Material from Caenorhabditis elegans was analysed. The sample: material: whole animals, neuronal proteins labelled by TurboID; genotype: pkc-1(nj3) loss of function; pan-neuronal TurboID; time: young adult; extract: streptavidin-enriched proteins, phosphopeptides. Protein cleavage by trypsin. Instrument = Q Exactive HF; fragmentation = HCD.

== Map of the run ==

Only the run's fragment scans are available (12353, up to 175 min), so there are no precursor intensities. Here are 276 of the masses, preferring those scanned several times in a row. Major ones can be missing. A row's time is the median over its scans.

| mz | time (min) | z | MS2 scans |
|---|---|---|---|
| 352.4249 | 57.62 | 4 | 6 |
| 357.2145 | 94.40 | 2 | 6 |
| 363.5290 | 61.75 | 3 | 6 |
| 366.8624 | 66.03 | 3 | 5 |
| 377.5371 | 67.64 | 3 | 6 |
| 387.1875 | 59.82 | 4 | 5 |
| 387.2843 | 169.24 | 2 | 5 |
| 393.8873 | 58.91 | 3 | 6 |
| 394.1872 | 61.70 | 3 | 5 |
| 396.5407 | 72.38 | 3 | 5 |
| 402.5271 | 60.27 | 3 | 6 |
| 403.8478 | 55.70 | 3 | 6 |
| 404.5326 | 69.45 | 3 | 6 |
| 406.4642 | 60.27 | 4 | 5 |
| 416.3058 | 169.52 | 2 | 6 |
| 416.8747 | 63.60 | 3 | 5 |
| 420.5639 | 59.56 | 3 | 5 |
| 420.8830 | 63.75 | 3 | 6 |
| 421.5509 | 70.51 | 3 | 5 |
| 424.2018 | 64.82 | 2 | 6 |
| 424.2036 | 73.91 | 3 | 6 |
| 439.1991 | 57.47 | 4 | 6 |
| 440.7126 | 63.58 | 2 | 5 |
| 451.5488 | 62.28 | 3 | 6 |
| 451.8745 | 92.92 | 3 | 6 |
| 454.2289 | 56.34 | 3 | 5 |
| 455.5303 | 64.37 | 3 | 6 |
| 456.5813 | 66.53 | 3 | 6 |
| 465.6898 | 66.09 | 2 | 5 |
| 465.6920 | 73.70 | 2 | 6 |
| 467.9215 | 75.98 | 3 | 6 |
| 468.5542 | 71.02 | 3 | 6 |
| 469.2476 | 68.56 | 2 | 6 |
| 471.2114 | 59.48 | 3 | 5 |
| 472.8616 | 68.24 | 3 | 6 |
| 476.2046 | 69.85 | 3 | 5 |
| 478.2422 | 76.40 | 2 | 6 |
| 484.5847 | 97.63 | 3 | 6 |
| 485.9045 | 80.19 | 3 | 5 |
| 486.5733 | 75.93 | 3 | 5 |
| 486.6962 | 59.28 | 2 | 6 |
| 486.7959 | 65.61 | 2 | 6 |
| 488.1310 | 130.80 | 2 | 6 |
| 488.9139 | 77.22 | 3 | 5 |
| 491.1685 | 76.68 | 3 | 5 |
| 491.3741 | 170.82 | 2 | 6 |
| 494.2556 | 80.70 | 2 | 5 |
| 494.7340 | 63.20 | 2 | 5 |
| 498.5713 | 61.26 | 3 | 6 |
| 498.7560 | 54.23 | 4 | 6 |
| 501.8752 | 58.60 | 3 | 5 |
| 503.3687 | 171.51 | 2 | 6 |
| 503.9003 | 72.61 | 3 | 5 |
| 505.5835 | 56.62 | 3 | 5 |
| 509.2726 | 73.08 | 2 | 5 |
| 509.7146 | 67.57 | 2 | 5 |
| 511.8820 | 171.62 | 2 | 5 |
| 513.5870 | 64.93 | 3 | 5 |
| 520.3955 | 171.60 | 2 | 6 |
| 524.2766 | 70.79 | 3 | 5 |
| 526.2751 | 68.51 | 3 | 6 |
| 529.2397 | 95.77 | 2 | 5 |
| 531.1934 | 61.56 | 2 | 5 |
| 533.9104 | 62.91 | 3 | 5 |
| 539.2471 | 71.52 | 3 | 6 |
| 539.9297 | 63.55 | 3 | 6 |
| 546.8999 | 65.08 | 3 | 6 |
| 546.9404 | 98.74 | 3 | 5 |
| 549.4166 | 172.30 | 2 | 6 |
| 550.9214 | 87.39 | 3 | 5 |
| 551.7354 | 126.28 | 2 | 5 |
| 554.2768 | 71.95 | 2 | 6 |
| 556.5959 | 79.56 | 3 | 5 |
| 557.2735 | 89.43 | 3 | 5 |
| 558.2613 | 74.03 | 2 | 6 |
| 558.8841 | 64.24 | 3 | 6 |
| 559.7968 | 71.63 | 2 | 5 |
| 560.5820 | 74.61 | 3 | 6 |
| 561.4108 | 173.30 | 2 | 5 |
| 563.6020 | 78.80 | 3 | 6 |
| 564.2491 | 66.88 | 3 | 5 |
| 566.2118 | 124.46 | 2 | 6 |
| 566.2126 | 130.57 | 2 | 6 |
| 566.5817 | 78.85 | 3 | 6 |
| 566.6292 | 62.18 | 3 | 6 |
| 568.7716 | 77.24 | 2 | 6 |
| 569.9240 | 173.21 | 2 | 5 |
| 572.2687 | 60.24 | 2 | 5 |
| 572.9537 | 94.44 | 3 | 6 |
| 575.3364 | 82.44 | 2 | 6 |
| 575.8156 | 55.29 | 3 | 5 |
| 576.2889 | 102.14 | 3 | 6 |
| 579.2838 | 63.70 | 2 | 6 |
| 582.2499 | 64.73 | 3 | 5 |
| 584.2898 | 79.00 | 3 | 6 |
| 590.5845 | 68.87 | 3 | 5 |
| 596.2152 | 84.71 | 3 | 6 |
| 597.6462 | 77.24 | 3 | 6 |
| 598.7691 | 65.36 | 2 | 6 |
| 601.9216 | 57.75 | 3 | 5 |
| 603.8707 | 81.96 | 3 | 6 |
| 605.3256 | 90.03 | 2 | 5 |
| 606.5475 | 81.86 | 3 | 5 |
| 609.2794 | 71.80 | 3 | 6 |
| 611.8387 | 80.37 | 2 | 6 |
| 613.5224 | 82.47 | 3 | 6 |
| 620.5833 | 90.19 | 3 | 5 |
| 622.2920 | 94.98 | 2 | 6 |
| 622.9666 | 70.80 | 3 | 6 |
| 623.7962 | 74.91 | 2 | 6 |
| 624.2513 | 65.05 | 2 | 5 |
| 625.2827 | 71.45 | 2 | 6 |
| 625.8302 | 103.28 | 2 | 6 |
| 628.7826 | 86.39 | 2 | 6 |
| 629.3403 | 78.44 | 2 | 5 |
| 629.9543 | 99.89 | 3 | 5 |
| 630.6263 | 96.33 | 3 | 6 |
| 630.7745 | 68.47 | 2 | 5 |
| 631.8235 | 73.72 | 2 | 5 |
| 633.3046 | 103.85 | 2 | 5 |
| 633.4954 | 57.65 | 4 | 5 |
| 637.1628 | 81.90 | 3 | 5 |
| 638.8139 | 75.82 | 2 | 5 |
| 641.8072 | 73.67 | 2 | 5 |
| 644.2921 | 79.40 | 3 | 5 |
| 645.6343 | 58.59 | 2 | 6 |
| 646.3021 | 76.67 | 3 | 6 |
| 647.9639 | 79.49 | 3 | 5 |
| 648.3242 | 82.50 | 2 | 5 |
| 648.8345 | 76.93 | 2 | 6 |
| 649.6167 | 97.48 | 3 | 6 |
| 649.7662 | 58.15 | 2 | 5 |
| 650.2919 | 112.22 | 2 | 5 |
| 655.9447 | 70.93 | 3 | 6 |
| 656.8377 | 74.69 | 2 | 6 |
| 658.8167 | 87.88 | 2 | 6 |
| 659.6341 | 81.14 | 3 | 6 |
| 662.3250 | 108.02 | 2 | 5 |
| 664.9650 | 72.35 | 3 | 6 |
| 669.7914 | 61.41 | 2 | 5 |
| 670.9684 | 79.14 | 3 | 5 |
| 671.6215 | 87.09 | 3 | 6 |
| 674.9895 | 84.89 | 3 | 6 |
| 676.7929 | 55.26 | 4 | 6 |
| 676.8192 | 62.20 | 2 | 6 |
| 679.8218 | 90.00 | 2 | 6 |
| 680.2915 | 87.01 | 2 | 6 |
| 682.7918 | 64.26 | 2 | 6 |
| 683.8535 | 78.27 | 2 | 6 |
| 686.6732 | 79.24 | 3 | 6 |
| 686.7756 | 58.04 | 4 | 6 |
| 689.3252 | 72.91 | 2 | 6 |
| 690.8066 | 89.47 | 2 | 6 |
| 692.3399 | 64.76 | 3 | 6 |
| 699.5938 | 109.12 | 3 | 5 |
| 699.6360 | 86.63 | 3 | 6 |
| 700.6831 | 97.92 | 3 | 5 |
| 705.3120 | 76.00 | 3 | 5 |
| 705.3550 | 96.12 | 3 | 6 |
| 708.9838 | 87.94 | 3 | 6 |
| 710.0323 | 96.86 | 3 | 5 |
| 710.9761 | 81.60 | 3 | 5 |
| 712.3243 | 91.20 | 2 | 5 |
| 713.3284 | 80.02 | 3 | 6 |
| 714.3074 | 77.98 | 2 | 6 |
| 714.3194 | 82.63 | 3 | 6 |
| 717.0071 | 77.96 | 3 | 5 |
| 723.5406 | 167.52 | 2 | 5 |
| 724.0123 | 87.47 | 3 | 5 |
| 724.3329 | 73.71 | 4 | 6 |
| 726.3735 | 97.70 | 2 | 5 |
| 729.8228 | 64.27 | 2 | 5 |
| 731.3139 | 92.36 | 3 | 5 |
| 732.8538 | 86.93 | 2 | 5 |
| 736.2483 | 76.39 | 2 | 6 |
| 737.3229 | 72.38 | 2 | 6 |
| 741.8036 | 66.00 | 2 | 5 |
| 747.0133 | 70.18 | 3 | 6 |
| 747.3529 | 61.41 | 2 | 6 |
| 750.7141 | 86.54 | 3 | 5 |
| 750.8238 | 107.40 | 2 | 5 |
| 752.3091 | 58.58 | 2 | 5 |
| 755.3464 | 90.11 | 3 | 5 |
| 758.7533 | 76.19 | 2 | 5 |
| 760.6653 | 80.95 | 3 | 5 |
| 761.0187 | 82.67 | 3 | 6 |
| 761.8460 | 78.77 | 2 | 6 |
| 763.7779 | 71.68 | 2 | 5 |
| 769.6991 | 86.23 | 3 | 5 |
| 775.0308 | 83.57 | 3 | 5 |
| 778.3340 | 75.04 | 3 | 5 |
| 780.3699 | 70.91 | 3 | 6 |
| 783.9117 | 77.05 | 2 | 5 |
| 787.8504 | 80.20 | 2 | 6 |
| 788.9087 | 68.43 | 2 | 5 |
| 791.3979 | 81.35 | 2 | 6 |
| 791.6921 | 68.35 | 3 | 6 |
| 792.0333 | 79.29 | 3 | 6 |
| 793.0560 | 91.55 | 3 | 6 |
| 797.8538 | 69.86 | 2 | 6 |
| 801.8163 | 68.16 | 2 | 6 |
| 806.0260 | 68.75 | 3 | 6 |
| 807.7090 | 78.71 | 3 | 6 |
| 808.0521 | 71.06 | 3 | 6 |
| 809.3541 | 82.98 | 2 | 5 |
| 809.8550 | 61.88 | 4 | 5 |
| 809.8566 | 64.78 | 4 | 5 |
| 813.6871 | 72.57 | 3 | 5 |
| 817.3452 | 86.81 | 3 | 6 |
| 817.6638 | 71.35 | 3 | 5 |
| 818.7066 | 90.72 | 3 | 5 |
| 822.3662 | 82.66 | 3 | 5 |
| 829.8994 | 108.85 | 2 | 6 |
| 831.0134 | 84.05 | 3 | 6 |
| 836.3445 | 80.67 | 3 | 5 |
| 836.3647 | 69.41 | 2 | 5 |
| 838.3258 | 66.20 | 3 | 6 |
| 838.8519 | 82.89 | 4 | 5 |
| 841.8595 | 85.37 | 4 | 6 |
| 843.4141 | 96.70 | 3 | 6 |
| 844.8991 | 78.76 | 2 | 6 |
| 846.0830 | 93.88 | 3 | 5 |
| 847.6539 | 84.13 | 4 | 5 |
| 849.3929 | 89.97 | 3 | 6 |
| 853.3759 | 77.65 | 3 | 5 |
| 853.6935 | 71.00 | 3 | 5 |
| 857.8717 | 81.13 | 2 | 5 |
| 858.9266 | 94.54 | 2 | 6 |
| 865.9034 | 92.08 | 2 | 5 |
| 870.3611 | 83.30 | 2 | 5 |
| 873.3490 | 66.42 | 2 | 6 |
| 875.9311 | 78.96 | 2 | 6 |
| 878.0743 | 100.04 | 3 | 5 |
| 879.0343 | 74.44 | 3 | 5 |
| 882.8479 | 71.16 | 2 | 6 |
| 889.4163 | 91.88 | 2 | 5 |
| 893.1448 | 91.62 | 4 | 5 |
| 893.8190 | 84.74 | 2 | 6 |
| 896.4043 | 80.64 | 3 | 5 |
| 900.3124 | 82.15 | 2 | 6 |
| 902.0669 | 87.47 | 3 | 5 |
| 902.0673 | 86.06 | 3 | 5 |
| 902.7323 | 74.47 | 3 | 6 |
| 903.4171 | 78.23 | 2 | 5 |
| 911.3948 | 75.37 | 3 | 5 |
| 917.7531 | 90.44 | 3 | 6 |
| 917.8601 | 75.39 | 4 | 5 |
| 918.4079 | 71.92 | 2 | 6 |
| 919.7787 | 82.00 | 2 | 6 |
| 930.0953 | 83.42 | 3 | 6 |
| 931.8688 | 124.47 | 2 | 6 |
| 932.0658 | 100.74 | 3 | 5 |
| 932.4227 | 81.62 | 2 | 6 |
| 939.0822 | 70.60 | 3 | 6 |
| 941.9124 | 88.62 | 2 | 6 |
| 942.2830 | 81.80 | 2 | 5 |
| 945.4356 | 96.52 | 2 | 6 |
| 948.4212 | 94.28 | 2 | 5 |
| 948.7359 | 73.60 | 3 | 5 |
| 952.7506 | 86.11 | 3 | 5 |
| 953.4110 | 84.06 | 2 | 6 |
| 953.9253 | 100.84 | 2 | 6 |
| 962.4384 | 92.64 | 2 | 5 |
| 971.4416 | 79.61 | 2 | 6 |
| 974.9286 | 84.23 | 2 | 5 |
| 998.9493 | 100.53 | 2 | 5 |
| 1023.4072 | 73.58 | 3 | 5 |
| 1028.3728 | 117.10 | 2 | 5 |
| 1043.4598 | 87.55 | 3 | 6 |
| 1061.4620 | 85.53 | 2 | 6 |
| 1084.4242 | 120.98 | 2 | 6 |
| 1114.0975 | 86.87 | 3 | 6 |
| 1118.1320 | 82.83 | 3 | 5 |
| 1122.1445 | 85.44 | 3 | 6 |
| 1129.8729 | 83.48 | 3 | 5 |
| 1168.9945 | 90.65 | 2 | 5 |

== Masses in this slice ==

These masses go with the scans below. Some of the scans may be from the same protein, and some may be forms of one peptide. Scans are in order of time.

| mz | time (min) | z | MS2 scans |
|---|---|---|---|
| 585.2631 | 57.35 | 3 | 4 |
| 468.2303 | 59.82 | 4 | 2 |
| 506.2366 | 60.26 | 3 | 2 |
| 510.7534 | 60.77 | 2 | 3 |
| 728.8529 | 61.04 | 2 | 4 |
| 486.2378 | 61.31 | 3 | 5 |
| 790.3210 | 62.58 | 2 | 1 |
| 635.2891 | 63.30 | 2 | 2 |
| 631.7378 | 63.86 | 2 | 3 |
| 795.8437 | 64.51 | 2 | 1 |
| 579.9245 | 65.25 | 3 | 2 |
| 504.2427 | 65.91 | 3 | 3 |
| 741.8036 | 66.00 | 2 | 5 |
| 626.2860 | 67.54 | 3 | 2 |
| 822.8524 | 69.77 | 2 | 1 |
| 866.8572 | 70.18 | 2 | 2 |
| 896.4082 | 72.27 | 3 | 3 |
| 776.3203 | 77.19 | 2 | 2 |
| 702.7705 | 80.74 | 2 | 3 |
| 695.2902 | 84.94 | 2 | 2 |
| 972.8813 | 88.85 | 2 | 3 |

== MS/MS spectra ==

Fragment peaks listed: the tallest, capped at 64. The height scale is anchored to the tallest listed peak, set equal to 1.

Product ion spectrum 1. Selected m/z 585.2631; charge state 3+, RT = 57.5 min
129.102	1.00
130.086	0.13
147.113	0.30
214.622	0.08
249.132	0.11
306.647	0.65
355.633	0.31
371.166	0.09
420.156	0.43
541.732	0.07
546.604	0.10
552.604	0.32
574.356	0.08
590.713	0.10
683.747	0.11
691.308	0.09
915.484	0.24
Peptide: no confident match

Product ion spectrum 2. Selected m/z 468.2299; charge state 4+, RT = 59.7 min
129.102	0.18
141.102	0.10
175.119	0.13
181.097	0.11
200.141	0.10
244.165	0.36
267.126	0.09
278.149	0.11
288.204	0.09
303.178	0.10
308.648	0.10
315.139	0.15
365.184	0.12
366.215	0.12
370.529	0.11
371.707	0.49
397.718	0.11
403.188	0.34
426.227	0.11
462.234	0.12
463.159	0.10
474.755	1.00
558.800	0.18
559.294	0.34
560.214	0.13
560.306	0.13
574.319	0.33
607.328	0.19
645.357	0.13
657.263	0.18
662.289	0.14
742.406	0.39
Peptide: S[Phospho]PPTPPPPAPGPHKEQR
Confidence: more likely than not, 75%
Alternative assignments: SPPT[Phospho]PPPPAPGPHKEQR (less likely, 20%)
Source protein: GBD/FH3 domain-containing protein (frl-1, A0A7R9SVK3)
Fragment ions for the first candidate:
474.755: y8(2+)
559.294: b6-H3PO4
607.328: y11(2+)
657.263: b6
558.800: y10(2+)
175.119: y1
560.214: b5
462.234: b5-H3PO4
365.184: b4-H3PO4
426.227: y7(2+)
397.718: y6(2+)
303.178: y2
463.159: b4

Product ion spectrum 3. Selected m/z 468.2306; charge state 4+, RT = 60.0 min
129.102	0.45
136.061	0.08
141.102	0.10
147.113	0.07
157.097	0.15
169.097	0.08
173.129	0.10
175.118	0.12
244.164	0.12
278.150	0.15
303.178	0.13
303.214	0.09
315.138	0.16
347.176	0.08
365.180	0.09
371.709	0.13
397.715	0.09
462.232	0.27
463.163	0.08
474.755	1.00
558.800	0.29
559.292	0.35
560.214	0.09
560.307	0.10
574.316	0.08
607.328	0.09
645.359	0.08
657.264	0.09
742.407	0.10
Peptide: S[Phospho]PPTPPPPAPGPHKEQR
Confidence: more likely than not, 70%
Alternative assignments: SPPT[Phospho]PPPPAPGPHKEQR (less likely, 25%)
Source protein: GBD/FH3 domain-containing protein (frl-1, A0A7R9SVK3)
Fragment ions for the first candidate:
474.755: y8(2+)
559.292: b6-H3PO4
558.800: y10(2+)
462.232: b5-H3PO4
303.178: y2
175.118: y1
560.307: y4
141.102: internal PA-CO
397.715: y6(2+)
607.328: y11(2+)
365.180: b4-H3PO4
560.214: b5
657.264: b6
463.163: b4
169.097: internal PA

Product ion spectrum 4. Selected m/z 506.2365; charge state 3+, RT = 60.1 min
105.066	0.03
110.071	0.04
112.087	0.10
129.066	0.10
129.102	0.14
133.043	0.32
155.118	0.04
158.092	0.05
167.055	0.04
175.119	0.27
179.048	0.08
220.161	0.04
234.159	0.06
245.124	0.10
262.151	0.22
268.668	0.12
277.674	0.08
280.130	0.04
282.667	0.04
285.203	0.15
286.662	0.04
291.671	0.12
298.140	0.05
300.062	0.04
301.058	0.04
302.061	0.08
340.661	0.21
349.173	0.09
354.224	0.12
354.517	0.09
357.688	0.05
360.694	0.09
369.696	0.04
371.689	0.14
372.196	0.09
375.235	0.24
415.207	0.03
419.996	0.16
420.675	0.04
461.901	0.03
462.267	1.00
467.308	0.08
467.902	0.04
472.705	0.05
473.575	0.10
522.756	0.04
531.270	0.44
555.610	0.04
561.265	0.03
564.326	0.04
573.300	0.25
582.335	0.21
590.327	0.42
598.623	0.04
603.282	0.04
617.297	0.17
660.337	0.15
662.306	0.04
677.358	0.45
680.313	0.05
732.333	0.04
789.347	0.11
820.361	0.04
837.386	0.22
Peptide: RKS[Phospho]LDC[Carbamidomethyl]SQSLSR
Confidence: almost certain, 99%
Alternative assignments: none close
Source protein: DUF676 domain-containing protein (C09D4.4, H2KYM6)
Fragment ions:
462.267: y4
677.358: y6
590.327: y5
133.043: immonium C(cam)
175.119: y1
573.300: y5-NH3
375.235: y3
262.151: y2
837.386: y7
340.661: b5(2+)
582.335: b5-H3PO4
285.203: b2
660.337: y6-NH3
371.689: b6-H3PO4(2+)
354.224: b3-H3PO4
291.671: b5-H3PO4(2+)
473.575: p-H3PO4(3+)
112.087: immonium R-NH3
245.124: y2-NH3
467.308: b4-H3PO4
234.159: b4-H3PO4(2+)
158.092: y1-NH3
680.313: b5
820.361: y7-NH3
420.675: b6(2+)
662.306: b5-H2O
286.662: y5-H2O(2+)
415.207: b7-H3PO4(2+)

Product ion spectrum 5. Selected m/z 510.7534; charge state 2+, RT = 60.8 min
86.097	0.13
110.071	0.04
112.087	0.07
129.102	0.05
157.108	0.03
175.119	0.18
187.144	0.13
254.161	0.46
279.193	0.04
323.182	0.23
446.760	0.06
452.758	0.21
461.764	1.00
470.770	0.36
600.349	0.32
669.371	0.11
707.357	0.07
Peptide: no reliable match

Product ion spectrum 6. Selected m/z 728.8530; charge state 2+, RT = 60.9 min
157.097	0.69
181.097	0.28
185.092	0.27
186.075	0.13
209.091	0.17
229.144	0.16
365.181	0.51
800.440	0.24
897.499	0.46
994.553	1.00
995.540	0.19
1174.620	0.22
Peptide: SPPT[Phospho]PPPPAPGPHK
Confidence: highly likely, 85%
Alternative assignments: none close
Source protein: GBD/FH3 domain-containing protein (frl-1, A0A7R9SVK3)
Fragment ions:
994.553: y10
157.097: a2
365.181: b4-H3PO4
897.499: y9
185.092: b2
800.440: y8
1174.620: y12-H3PO4

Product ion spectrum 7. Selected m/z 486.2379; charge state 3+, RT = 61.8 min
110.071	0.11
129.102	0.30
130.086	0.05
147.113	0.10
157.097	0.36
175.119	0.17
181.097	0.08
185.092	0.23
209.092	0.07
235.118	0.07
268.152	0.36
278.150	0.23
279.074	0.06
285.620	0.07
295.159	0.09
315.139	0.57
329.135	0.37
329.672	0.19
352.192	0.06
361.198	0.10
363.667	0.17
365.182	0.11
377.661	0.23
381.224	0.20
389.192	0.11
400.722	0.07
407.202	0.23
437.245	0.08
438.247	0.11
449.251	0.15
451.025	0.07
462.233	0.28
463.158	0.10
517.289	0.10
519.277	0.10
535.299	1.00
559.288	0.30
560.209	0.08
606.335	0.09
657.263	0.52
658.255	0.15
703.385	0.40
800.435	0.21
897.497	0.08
The same neutral mass as scan 6, at another charge. The peaks in common include scan 6's b2, y8 and y9.
Peptide: SPPT[Phospho]PPPPAPGPHK
Confidence: more likely than not, 70%
Alternative assignments: S[Phospho]PPTPPPPAPGPHK (less likely, 25%)
Source protein: GBD/FH3 domain-containing protein (frl-1, A0A7R9SVK3)
Fragment ions for the first candidate:
535.299: y5
657.263: b6
703.385: y7
268.152: y5(2+)
157.097: a2
129.102: y1-H2O
559.288: b6-H3PO4
462.233: b5-H3PO4
185.092: b2
800.435: y8
381.224: y3
449.251: y9(2+)
365.182: b4-H3PO4
110.071: immonium H
389.192: internal PGPH
438.247: y4
147.113: y1
463.158: b4
606.335: y6
295.159: y6-NH3(2+)
560.209: b5
897.497: y9
235.118: internal PH
400.722: y8(2+)
279.074: internal PT[Phospho]
352.192: y7(2+)
130.086: y1-NH3

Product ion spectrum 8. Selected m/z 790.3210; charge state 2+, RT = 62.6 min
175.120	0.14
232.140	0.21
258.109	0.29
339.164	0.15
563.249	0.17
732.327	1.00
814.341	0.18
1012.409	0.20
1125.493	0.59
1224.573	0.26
Peptide: QEVLS[Phospho]EDENSHGR
Confidence: highly likely, 95%
Alternative assignments: none close
Source protein: CBF1-interacting co-repressor CIR N-terminal domain-containing protein (cir-1, G5EBE3)
Fragment ions:
1125.493: y10-H3PO4
258.109: b2
1224.573: y11-H3PO4
232.140: y2
1012.409: y9-H3PO4
814.341: y7
563.249: y10-H3PO4(2+)
339.164: b3-H2O
175.120: y1

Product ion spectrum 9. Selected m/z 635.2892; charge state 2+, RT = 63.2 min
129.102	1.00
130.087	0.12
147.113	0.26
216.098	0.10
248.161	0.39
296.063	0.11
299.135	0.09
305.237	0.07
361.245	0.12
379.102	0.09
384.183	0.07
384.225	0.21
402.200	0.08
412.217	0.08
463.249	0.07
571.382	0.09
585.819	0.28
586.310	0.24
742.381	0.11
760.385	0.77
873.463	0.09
Peptide: S[Phospho]QTLPAEGSATK
Confidence: highly likely, 85%
Alternative assignments: SQT[Phospho]LPAEGSATK (less likely, 15%)
Source protein: Spectrin beta chain (unc-70, E0AHA7)
Fragment ions for the first candidate:
129.102: y1-H2O
760.385: y8
248.161: y2
147.113: y1
586.310: p-H3PO4(2+)
130.087: y1-NH3
296.063: b2
742.381: y8-H2O
216.098: internal GSA
379.102: b3-H2O
873.463: y9
299.135: b3-H3PO4
412.217: b4-H3PO4
463.249: y5

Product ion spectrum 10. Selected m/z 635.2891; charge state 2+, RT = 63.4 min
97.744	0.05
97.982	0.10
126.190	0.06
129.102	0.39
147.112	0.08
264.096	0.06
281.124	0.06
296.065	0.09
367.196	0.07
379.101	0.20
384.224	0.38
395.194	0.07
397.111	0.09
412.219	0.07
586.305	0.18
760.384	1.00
Same precursor as scan 9 and at about the same time. Shared peaks include that scan's b2, y1 and y8.
Peptide: S[Phospho]QTLPAEGSATK
Confidence: highly likely, 90%
Alternative assignments: none close
Source protein: Spectrin beta chain (unc-70, E0AHA7)
Fragment ions:
760.384: y8
129.102: y1-H2O
379.101: b3-H2O
586.305: p-H3PO4(2+)
296.065: b2
397.111: b3
147.112: y1
412.219: b4-H3PO4

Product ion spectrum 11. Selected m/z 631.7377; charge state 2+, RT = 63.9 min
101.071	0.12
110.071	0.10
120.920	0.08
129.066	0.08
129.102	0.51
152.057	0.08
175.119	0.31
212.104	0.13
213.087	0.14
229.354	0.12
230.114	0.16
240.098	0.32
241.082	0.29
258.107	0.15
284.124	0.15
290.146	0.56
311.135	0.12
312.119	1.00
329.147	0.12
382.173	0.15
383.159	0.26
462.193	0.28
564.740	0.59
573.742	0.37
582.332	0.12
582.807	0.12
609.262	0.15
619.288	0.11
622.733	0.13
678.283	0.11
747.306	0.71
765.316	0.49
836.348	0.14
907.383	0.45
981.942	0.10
Peptide: QEAASS[Phospho]FGDDR
Confidence: highly likely, 90%
Alternative assignments: QEAAS[Phospho]SFGDDR (less likely, 5%)
Source protein: Propionyl-CoA carboxylase alpha chain, mitochondrial (pcca-1, Q19842)
Fragment ions for the first candidate:
312.119: b3-NH3
290.146: y2
765.316: y7-H3PO4
907.383: y9-H3PO4
240.098: b2-H2O
175.119: y1
241.082: b2-NH3
462.193: y4
383.159: b4-NH3
230.114: a2
609.262: y5
382.173: b4-H2O
258.107: b2
836.348: y8-H3PO4
622.733: p-H2O(2+)
101.071: a1
311.135: b3-H2O
329.147: b3
678.283: y6-H3PO4

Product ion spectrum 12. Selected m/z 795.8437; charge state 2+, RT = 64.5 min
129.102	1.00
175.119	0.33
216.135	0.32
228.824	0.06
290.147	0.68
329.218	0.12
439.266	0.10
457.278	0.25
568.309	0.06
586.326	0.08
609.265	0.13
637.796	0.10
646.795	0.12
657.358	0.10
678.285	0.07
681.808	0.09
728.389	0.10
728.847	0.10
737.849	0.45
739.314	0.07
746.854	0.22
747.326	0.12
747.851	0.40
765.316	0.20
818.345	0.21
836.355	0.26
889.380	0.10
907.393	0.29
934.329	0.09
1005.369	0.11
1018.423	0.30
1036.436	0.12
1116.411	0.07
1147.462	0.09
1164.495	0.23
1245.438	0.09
Compared with scan 11, this peptide measures about 328.21 Da heavier. The peaks in common include scan 11's y1, y2 and y5. Moved by the same mass: that scan's b2 to 586.326 (b5 here), b3 to 657.358 (b6 here).
Peptide: LSKQEAASS[Phospho]FGDDR
Confidence: highly likely, 95%
Alternative assignments: LSKQEAAS[Phospho]SFGDDR (less likely, 5%)
Source protein: Propionyl-CoA carboxylase alpha chain, mitochondrial (pcca-1, Q19842)
Fragment ions for the first candidate:
290.147: y2
175.119: y1
216.135: internal SK
907.393: y9-H3PO4
836.355: y8-H3PO4
457.278: b4
1164.495: y11-H3PO4
746.854: p-H3PO4(2+)
765.316: y7-H3PO4
609.265: y5
329.218: b3
646.795: y12-H3PO4(2+)
1036.436: y10-H3PO4
1005.369: y9
728.389: b7
439.266: b4-H2O
657.358: b6
934.329: y8
1245.438: y11-NH3
586.326: b5
739.314: y13(2+)
1116.411: y10-H2O
678.285: y6-H3PO4
568.309: b5-H2O

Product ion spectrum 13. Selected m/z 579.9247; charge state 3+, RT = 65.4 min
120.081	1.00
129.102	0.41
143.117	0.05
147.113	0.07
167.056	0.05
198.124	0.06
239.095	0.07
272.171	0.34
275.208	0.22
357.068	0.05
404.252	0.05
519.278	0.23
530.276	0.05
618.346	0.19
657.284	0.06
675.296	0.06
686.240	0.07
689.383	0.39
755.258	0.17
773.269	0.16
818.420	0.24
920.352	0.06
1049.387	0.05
Peptide: KS[Phospho]STSDSFEAVDEKK
Confidence: about even, 45%
Alternative assignments: KSS[Phospho]TSDSFEAVDEKK (less likely, 20%); KSSTS[Phospho]DSFEAVDEKK (less likely, 15%); KSST[Phospho]SDSFEAVDEKK (less likely, 10%)
Source protein: Uncharacterized protein (CELE_R07E5.7, Q21821)
Fragment ions for the first candidate:
120.081: immonium F
129.102: y1-H2O
689.383: y6
818.420: y7
519.278: y4
275.208: y2
618.346: y5
755.258: b7-H2O
773.269: b7
147.113: y1
686.240: b6
675.296: b7-H3PO4
198.124: b2-H3PO4
1049.387: b9
404.252: y3

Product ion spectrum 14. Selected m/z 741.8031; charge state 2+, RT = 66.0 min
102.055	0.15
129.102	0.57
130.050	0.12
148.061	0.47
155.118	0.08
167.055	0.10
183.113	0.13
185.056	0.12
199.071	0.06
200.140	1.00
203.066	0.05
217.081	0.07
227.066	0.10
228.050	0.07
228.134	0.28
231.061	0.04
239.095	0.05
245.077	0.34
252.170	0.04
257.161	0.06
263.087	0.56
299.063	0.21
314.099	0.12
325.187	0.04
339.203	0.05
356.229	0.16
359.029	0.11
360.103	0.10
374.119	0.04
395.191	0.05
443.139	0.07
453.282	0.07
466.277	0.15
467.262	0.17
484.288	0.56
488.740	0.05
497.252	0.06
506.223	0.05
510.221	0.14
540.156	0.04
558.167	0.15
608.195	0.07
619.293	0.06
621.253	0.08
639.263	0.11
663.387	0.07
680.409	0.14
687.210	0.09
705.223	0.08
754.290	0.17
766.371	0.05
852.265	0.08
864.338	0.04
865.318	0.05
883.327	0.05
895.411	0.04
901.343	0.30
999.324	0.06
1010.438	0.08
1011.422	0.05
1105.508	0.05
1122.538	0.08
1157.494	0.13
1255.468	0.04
Peptide: NLKQPVT[Phospho]DDEDE
Confidence: almost certain, 99%
Alternative assignments: none close
Source protein: Uso1_p115_head domain-containing protein (uso-1, G5EGG0)
Fragment ions:
200.140: a2
484.288: b4
263.087: y2
148.061: y1
245.077: y2-H2O
901.343: y8-H3PO4
228.134: b2
467.262: b4-NH3
356.229: b3
466.277: b4-H2O
102.055: immonium E
680.409: b6
1157.494: y10-H3PO4
130.050: y1-H2O
360.103: internal DDE
705.223: y6-H3PO4
1122.538: b10-H3PO4
663.387: b6-NH3
453.282: internal KQPV
608.195: internal PVT[Phospho]DD
497.252: b9-H3PO4(2+)
999.324: y8
619.293: b11-H3PO4(2+)
257.161: internal KQ
339.203: b3-NH3
203.066: internal DD-CO
325.187: internal QPV
374.119: y3-H2O
1255.468: y10
231.061: internal DD

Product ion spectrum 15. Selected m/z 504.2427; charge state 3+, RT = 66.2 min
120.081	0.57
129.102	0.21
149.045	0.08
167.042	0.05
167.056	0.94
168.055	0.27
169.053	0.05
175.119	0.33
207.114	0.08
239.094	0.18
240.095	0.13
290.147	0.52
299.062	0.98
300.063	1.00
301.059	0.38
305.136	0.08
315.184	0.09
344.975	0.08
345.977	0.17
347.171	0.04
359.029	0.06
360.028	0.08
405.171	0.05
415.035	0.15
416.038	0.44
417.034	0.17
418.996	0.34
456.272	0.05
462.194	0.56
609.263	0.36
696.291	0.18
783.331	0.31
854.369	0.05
Against scan 12, the neutral mass is about 79.97 Da lighter. Shared peaks include scan 12's y1, y2 and y5. Moved by the same mass: scan 12's y8 to 854.369.
Peptide: LSKQEAASSFGDDR
Confidence: almost certain, 99%
Alternative assignments: none close
Source protein: Propionyl-CoA carboxylase alpha chain, mitochondrial (pcca-1, Q19842)
Fragment ions:
120.081: immonium F
462.194: y4
290.147: y2
609.263: y5
175.119: y1
783.331: y7
696.291: y6
305.136: y5(2+)
854.369: y8
405.171: y3

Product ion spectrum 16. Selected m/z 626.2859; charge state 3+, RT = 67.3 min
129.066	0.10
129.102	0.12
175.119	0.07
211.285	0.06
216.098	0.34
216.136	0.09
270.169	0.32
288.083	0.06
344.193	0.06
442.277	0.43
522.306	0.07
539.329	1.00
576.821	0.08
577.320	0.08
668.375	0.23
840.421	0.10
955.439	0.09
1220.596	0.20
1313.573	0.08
Peptide: TNSKQPS[Phospho]VDGDEPPAVR
Confidence: highly likely, 85%
Alternative assignments: TNS[Phospho]KQPSVDGDEPPAVR (less likely, 15%)
Source protein: Ryanodine receptor (unc-68, A0A2C9C3E8)
Fragment ions for the first candidate:
539.329: y5
442.277: y4
216.098: b2
270.169: y5(2+)
668.375: y6
1220.596: y12-H3PO4
840.421: y8
216.136: internal SK
955.439: y9
522.306: y5-NH3
175.119: y1
288.083: internal DGD
344.193: internal SKQ

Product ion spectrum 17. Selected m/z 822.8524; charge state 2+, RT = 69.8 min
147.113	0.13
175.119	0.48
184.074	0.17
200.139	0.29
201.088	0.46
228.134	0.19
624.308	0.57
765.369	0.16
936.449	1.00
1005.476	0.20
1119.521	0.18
Peptide: EALNNS[Phospho]PSQSSFQR
Confidence: highly likely, 90%
Alternative assignments: none close
Source protein: Na(+)/H(+) exchanger protein 7 (pbo-4, G5EBK1)
Fragment ions:
936.449: y8
624.308: y5
175.119: y1
201.088: b2
200.139: internal LN-CO
1005.476: y9-H3PO4
228.134: internal LN
1119.521: y10-H3PO4

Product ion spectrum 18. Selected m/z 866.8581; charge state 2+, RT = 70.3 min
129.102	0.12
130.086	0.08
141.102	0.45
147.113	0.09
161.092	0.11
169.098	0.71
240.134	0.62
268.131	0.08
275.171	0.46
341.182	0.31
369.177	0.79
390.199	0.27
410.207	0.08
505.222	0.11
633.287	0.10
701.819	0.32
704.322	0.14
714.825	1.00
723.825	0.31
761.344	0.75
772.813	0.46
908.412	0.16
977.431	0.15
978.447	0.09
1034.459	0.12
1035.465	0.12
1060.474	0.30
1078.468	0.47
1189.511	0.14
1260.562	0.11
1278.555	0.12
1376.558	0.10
Peptide: STPAAETS[Phospho]FGAQDDGAK
Confidence: highly likely, 90%
Alternative assignments: STPAAET[Phospho]SFGAQDDGAK (less likely, 5%)
Source protein: Spectrin beta chain (unc-70, E0AHA7)
Fragment ions for the first candidate:
369.177: internal PAAE
761.344: y8
169.098: internal PA
240.134: internal PAA
1078.468: y11-H3PO4
275.171: y3
772.813: y15(2+)
141.102: internal PA-CO
341.182: internal TPAA
723.825: y15-H3PO4(2+)
390.199: y4
908.412: y9
977.431: y10-H3PO4
704.322: y7
129.102: y1-H2O
1278.555: y13-H3PO4
505.222: y5
161.092: a2
633.287: y6
1376.558: y13
147.113: y1
268.131: b3-H2O
410.207: b5-H2O
130.086: y1-NH3

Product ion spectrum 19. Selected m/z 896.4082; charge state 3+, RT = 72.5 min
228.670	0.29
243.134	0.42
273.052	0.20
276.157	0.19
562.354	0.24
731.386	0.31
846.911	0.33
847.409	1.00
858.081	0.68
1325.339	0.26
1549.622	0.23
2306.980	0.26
Peptide: LEIEKDTAGAATETDETT[Phospho]PKTEEK
Confidence: less likely, 30%
Alternative assignments: LEIEKDTAGAATET[Phospho]DETTPKTEEK (less likely, 5%); LEIEKDTAGAAT[Phospho]ETDETTPKTEEK (less likely, 5%); LEIEKDT[Phospho]AGAATETDETTPKTEEK (less likely, 5%)
Source protein: Prion-like-(Q/N-rich)-domain-bearing protein (pqn-27, O02238), if the peptide is right
Fragment ions for the first candidate:
243.134: b2
731.386: y6
276.157: y2

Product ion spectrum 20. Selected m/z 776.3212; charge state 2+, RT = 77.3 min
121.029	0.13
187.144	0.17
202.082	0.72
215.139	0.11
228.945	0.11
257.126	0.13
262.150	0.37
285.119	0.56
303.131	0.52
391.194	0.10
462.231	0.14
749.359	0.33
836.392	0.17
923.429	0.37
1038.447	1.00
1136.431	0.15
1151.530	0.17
Peptide: SNTIDSSAS[Phospho]FAESR
Confidence: highly likely, 90%
Alternative assignments: SNTIDSS[Phospho]ASFAESR (less likely, 10%)
Source protein: G domain-containing protein (C18B2.5, H2KYV3)
Fragment ions for the first candidate:
1038.447: y10-H3PO4
202.082: b2
285.119: b3-H2O
303.131: b3
262.150: y2
923.429: y9-H3PO4
749.359: y7-H3PO4
187.144: internal TI-CO
1151.530: y11-H3PO4
836.392: y8-H3PO4
1136.431: y10
462.231: y4
215.139: internal TI
391.194: y3

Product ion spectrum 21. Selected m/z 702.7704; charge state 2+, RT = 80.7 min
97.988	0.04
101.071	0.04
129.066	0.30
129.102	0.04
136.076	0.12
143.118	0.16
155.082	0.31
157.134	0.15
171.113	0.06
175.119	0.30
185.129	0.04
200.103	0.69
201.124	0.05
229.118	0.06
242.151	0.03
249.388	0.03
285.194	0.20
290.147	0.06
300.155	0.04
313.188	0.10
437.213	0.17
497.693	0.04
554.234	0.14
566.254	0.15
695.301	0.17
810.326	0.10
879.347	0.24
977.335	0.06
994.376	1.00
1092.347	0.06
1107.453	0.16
Peptide: AGALDS[Phospho]DEEFDR
Confidence: almost certain, 99%
Alternative assignments: none close
Source protein: H/ACA ribonucleoprotein complex non-core subunit NAF1 (CELE_F25H8.2, Q19788)
Fragment ions:
994.376: y8-H3PO4
200.103: b3
175.119: y1
129.066: b2
879.347: y7-H3PO4
285.194: a4
695.301: y5
437.213: y3
1107.453: y9-H3PO4
157.134: internal AL-CO
566.254: y4
554.234: y9-H3PO4(2+)
313.188: b4
810.326: y6
1092.347: y8
290.147: y2
977.335: y7
229.118: internal LD
201.124: internal LD-CO
185.129: internal AL
101.071: a2
497.693: y8-H3PO4(2+)
300.155: internal ALD
242.151: internal GAL

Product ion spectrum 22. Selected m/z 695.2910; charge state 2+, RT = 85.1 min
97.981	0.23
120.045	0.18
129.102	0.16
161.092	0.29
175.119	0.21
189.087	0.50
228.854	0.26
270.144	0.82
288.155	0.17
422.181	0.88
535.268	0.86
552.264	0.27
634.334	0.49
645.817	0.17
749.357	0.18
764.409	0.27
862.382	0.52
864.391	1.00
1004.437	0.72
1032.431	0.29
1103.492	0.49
Peptide: TSVS[Phospho]ADDVLSC[Carbamidomethyl]R
Confidence: almost certain, 99%
Alternative assignments: none close
Source protein: DUF676 domain-containing protein (C09D4.4, H2KYM6)
Fragment ions:
864.391: y7
422.181: y3
535.268: y4
270.144: b3-H2O
1004.437: y9-H3PO4
189.087: b2
634.334: y5
161.092: a2
552.264: y10-H3PO4(2+)
175.119: y1
749.357: y6
288.155: b3

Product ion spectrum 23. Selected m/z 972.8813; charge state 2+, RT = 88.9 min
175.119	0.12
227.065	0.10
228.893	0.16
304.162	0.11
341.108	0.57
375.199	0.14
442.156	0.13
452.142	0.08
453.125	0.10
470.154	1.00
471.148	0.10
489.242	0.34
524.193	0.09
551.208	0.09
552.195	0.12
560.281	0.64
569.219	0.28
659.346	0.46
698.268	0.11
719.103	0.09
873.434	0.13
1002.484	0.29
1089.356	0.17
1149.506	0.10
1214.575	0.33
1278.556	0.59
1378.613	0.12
Peptide: [Acetyl]-S[Phospho]DNEVEM[Oxidation]EDVVANAER
Confidence: almost certain, 99%
Alternative assignments: none close
Source protein: RNA-binding protein rnp-4 (rnp-4, Q21832)
Fragment ions:
470.154: b4-H3PO4
560.281: y5
1278.556: y11
341.108: b3-H3PO4
659.346: y6
489.242: y4
1002.484: y9
569.219: b5-H3PO4
1089.356: b9-H3PO4
375.199: y3
873.434: y8
175.119: y1
698.268: b6-H3PO4
304.162: y2
1149.506: y10
227.065: b2-H3PO4

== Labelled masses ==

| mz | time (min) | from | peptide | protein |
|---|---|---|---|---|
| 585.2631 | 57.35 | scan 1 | no label | - |
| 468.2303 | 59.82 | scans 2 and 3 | S[Phospho]PPTPPPPAPGPHKEQR (site uncertain) | frl-1 |
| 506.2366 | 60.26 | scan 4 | RKS[Phospho]LDC[Carbamidomethyl]SQSLSR | C09D4.4 |
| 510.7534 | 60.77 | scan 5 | no label | - |
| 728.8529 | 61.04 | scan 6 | SPPT[Phospho]PPPPAPGPHK | frl-1 |
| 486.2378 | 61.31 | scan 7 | SPPT[Phospho]PPPPAPGPHK (site uncertain) | frl-1 |
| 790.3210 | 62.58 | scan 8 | QEVLS[Phospho]EDENSHGR | cir-1 |
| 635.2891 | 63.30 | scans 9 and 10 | S[Phospho]QTLPAEGSATK | unc-70 |
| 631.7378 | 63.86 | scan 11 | QEAASS[Phospho]FGDDR (site uncertain) | pcca-1 |
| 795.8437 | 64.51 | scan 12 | LSKQEAASS[Phospho]FGDDR (site uncertain) | pcca-1 |
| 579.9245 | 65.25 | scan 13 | KS[Phospho]STSDSFEAVDEKK (site uncertain) | Uncharacterized protein (Q21821) |
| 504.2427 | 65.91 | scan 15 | LSKQEAASSFGDDR | pcca-1 |
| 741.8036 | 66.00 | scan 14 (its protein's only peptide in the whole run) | NLKQPVT[Phospho]DDEDE | uso-1 (rests on one peptide) |
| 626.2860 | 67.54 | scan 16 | TNSKQPS[Phospho]VDGDEPPAVR (site uncertain) | unc-68 |
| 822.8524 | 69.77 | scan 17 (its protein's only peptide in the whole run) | EALNNS[Phospho]PSQSSFQR | pbo-4 (rests on one peptide) |
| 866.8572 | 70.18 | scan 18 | STPAAETS[Phospho]FGAQDDGAK (site uncertain) | unc-70 |
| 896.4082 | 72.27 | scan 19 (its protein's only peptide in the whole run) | LEIEKDTAGAATETDETT[Phospho]PKTEEK (only a guess) | pqn-27, if the peptide is right (rests on one peptide) |
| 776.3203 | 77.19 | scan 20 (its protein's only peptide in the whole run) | SNTIDSSAS[Phospho]FAESR (site uncertain) | C18B2.5 (rests on one peptide) |
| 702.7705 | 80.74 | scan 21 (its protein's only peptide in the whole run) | AGALDS[Phospho]DEEFDR | H/ACA ribonucleoprotein complex non-core subunit NAF1 (Q19788) (rests on one peptide) |
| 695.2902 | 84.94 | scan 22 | TSVS[Phospho]ADDVLSC[Carbamidomethyl]R | C09D4.4 |
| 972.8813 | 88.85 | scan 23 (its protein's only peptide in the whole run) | [Acetyl]-S[Phospho]DNEVEM[Oxidation]EDVVANAER | rnp-4 (rests on one peptide) |

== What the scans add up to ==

- Scans 2, 3, 6 and 7: 2 peptides of GBD/FH3 domain-containing protein (frl-1, A0A7R9SVK3). These scans cover residues 592-608 of its 1200 residues.
- Scans 4 and 22: 2 peptides of DUF676 domain-containing protein (C09D4.4, H2KYM6). These scans cover residues 422-433 and 539-550 of its 916 residues.
- Scans 9, 10 and 18: 2 peptides of Spectrin beta chain (unc-70, E0AHA7). These scans cover residues 2168-2184 and 2304-2315 of its 2326 residues.
- Scans 11, 12 and 15: 2 peptides of Propionyl-CoA carboxylase alpha chain, mitochondrial (pcca-1, Q19842). These scans cover residues 230-243 of its 724 residues.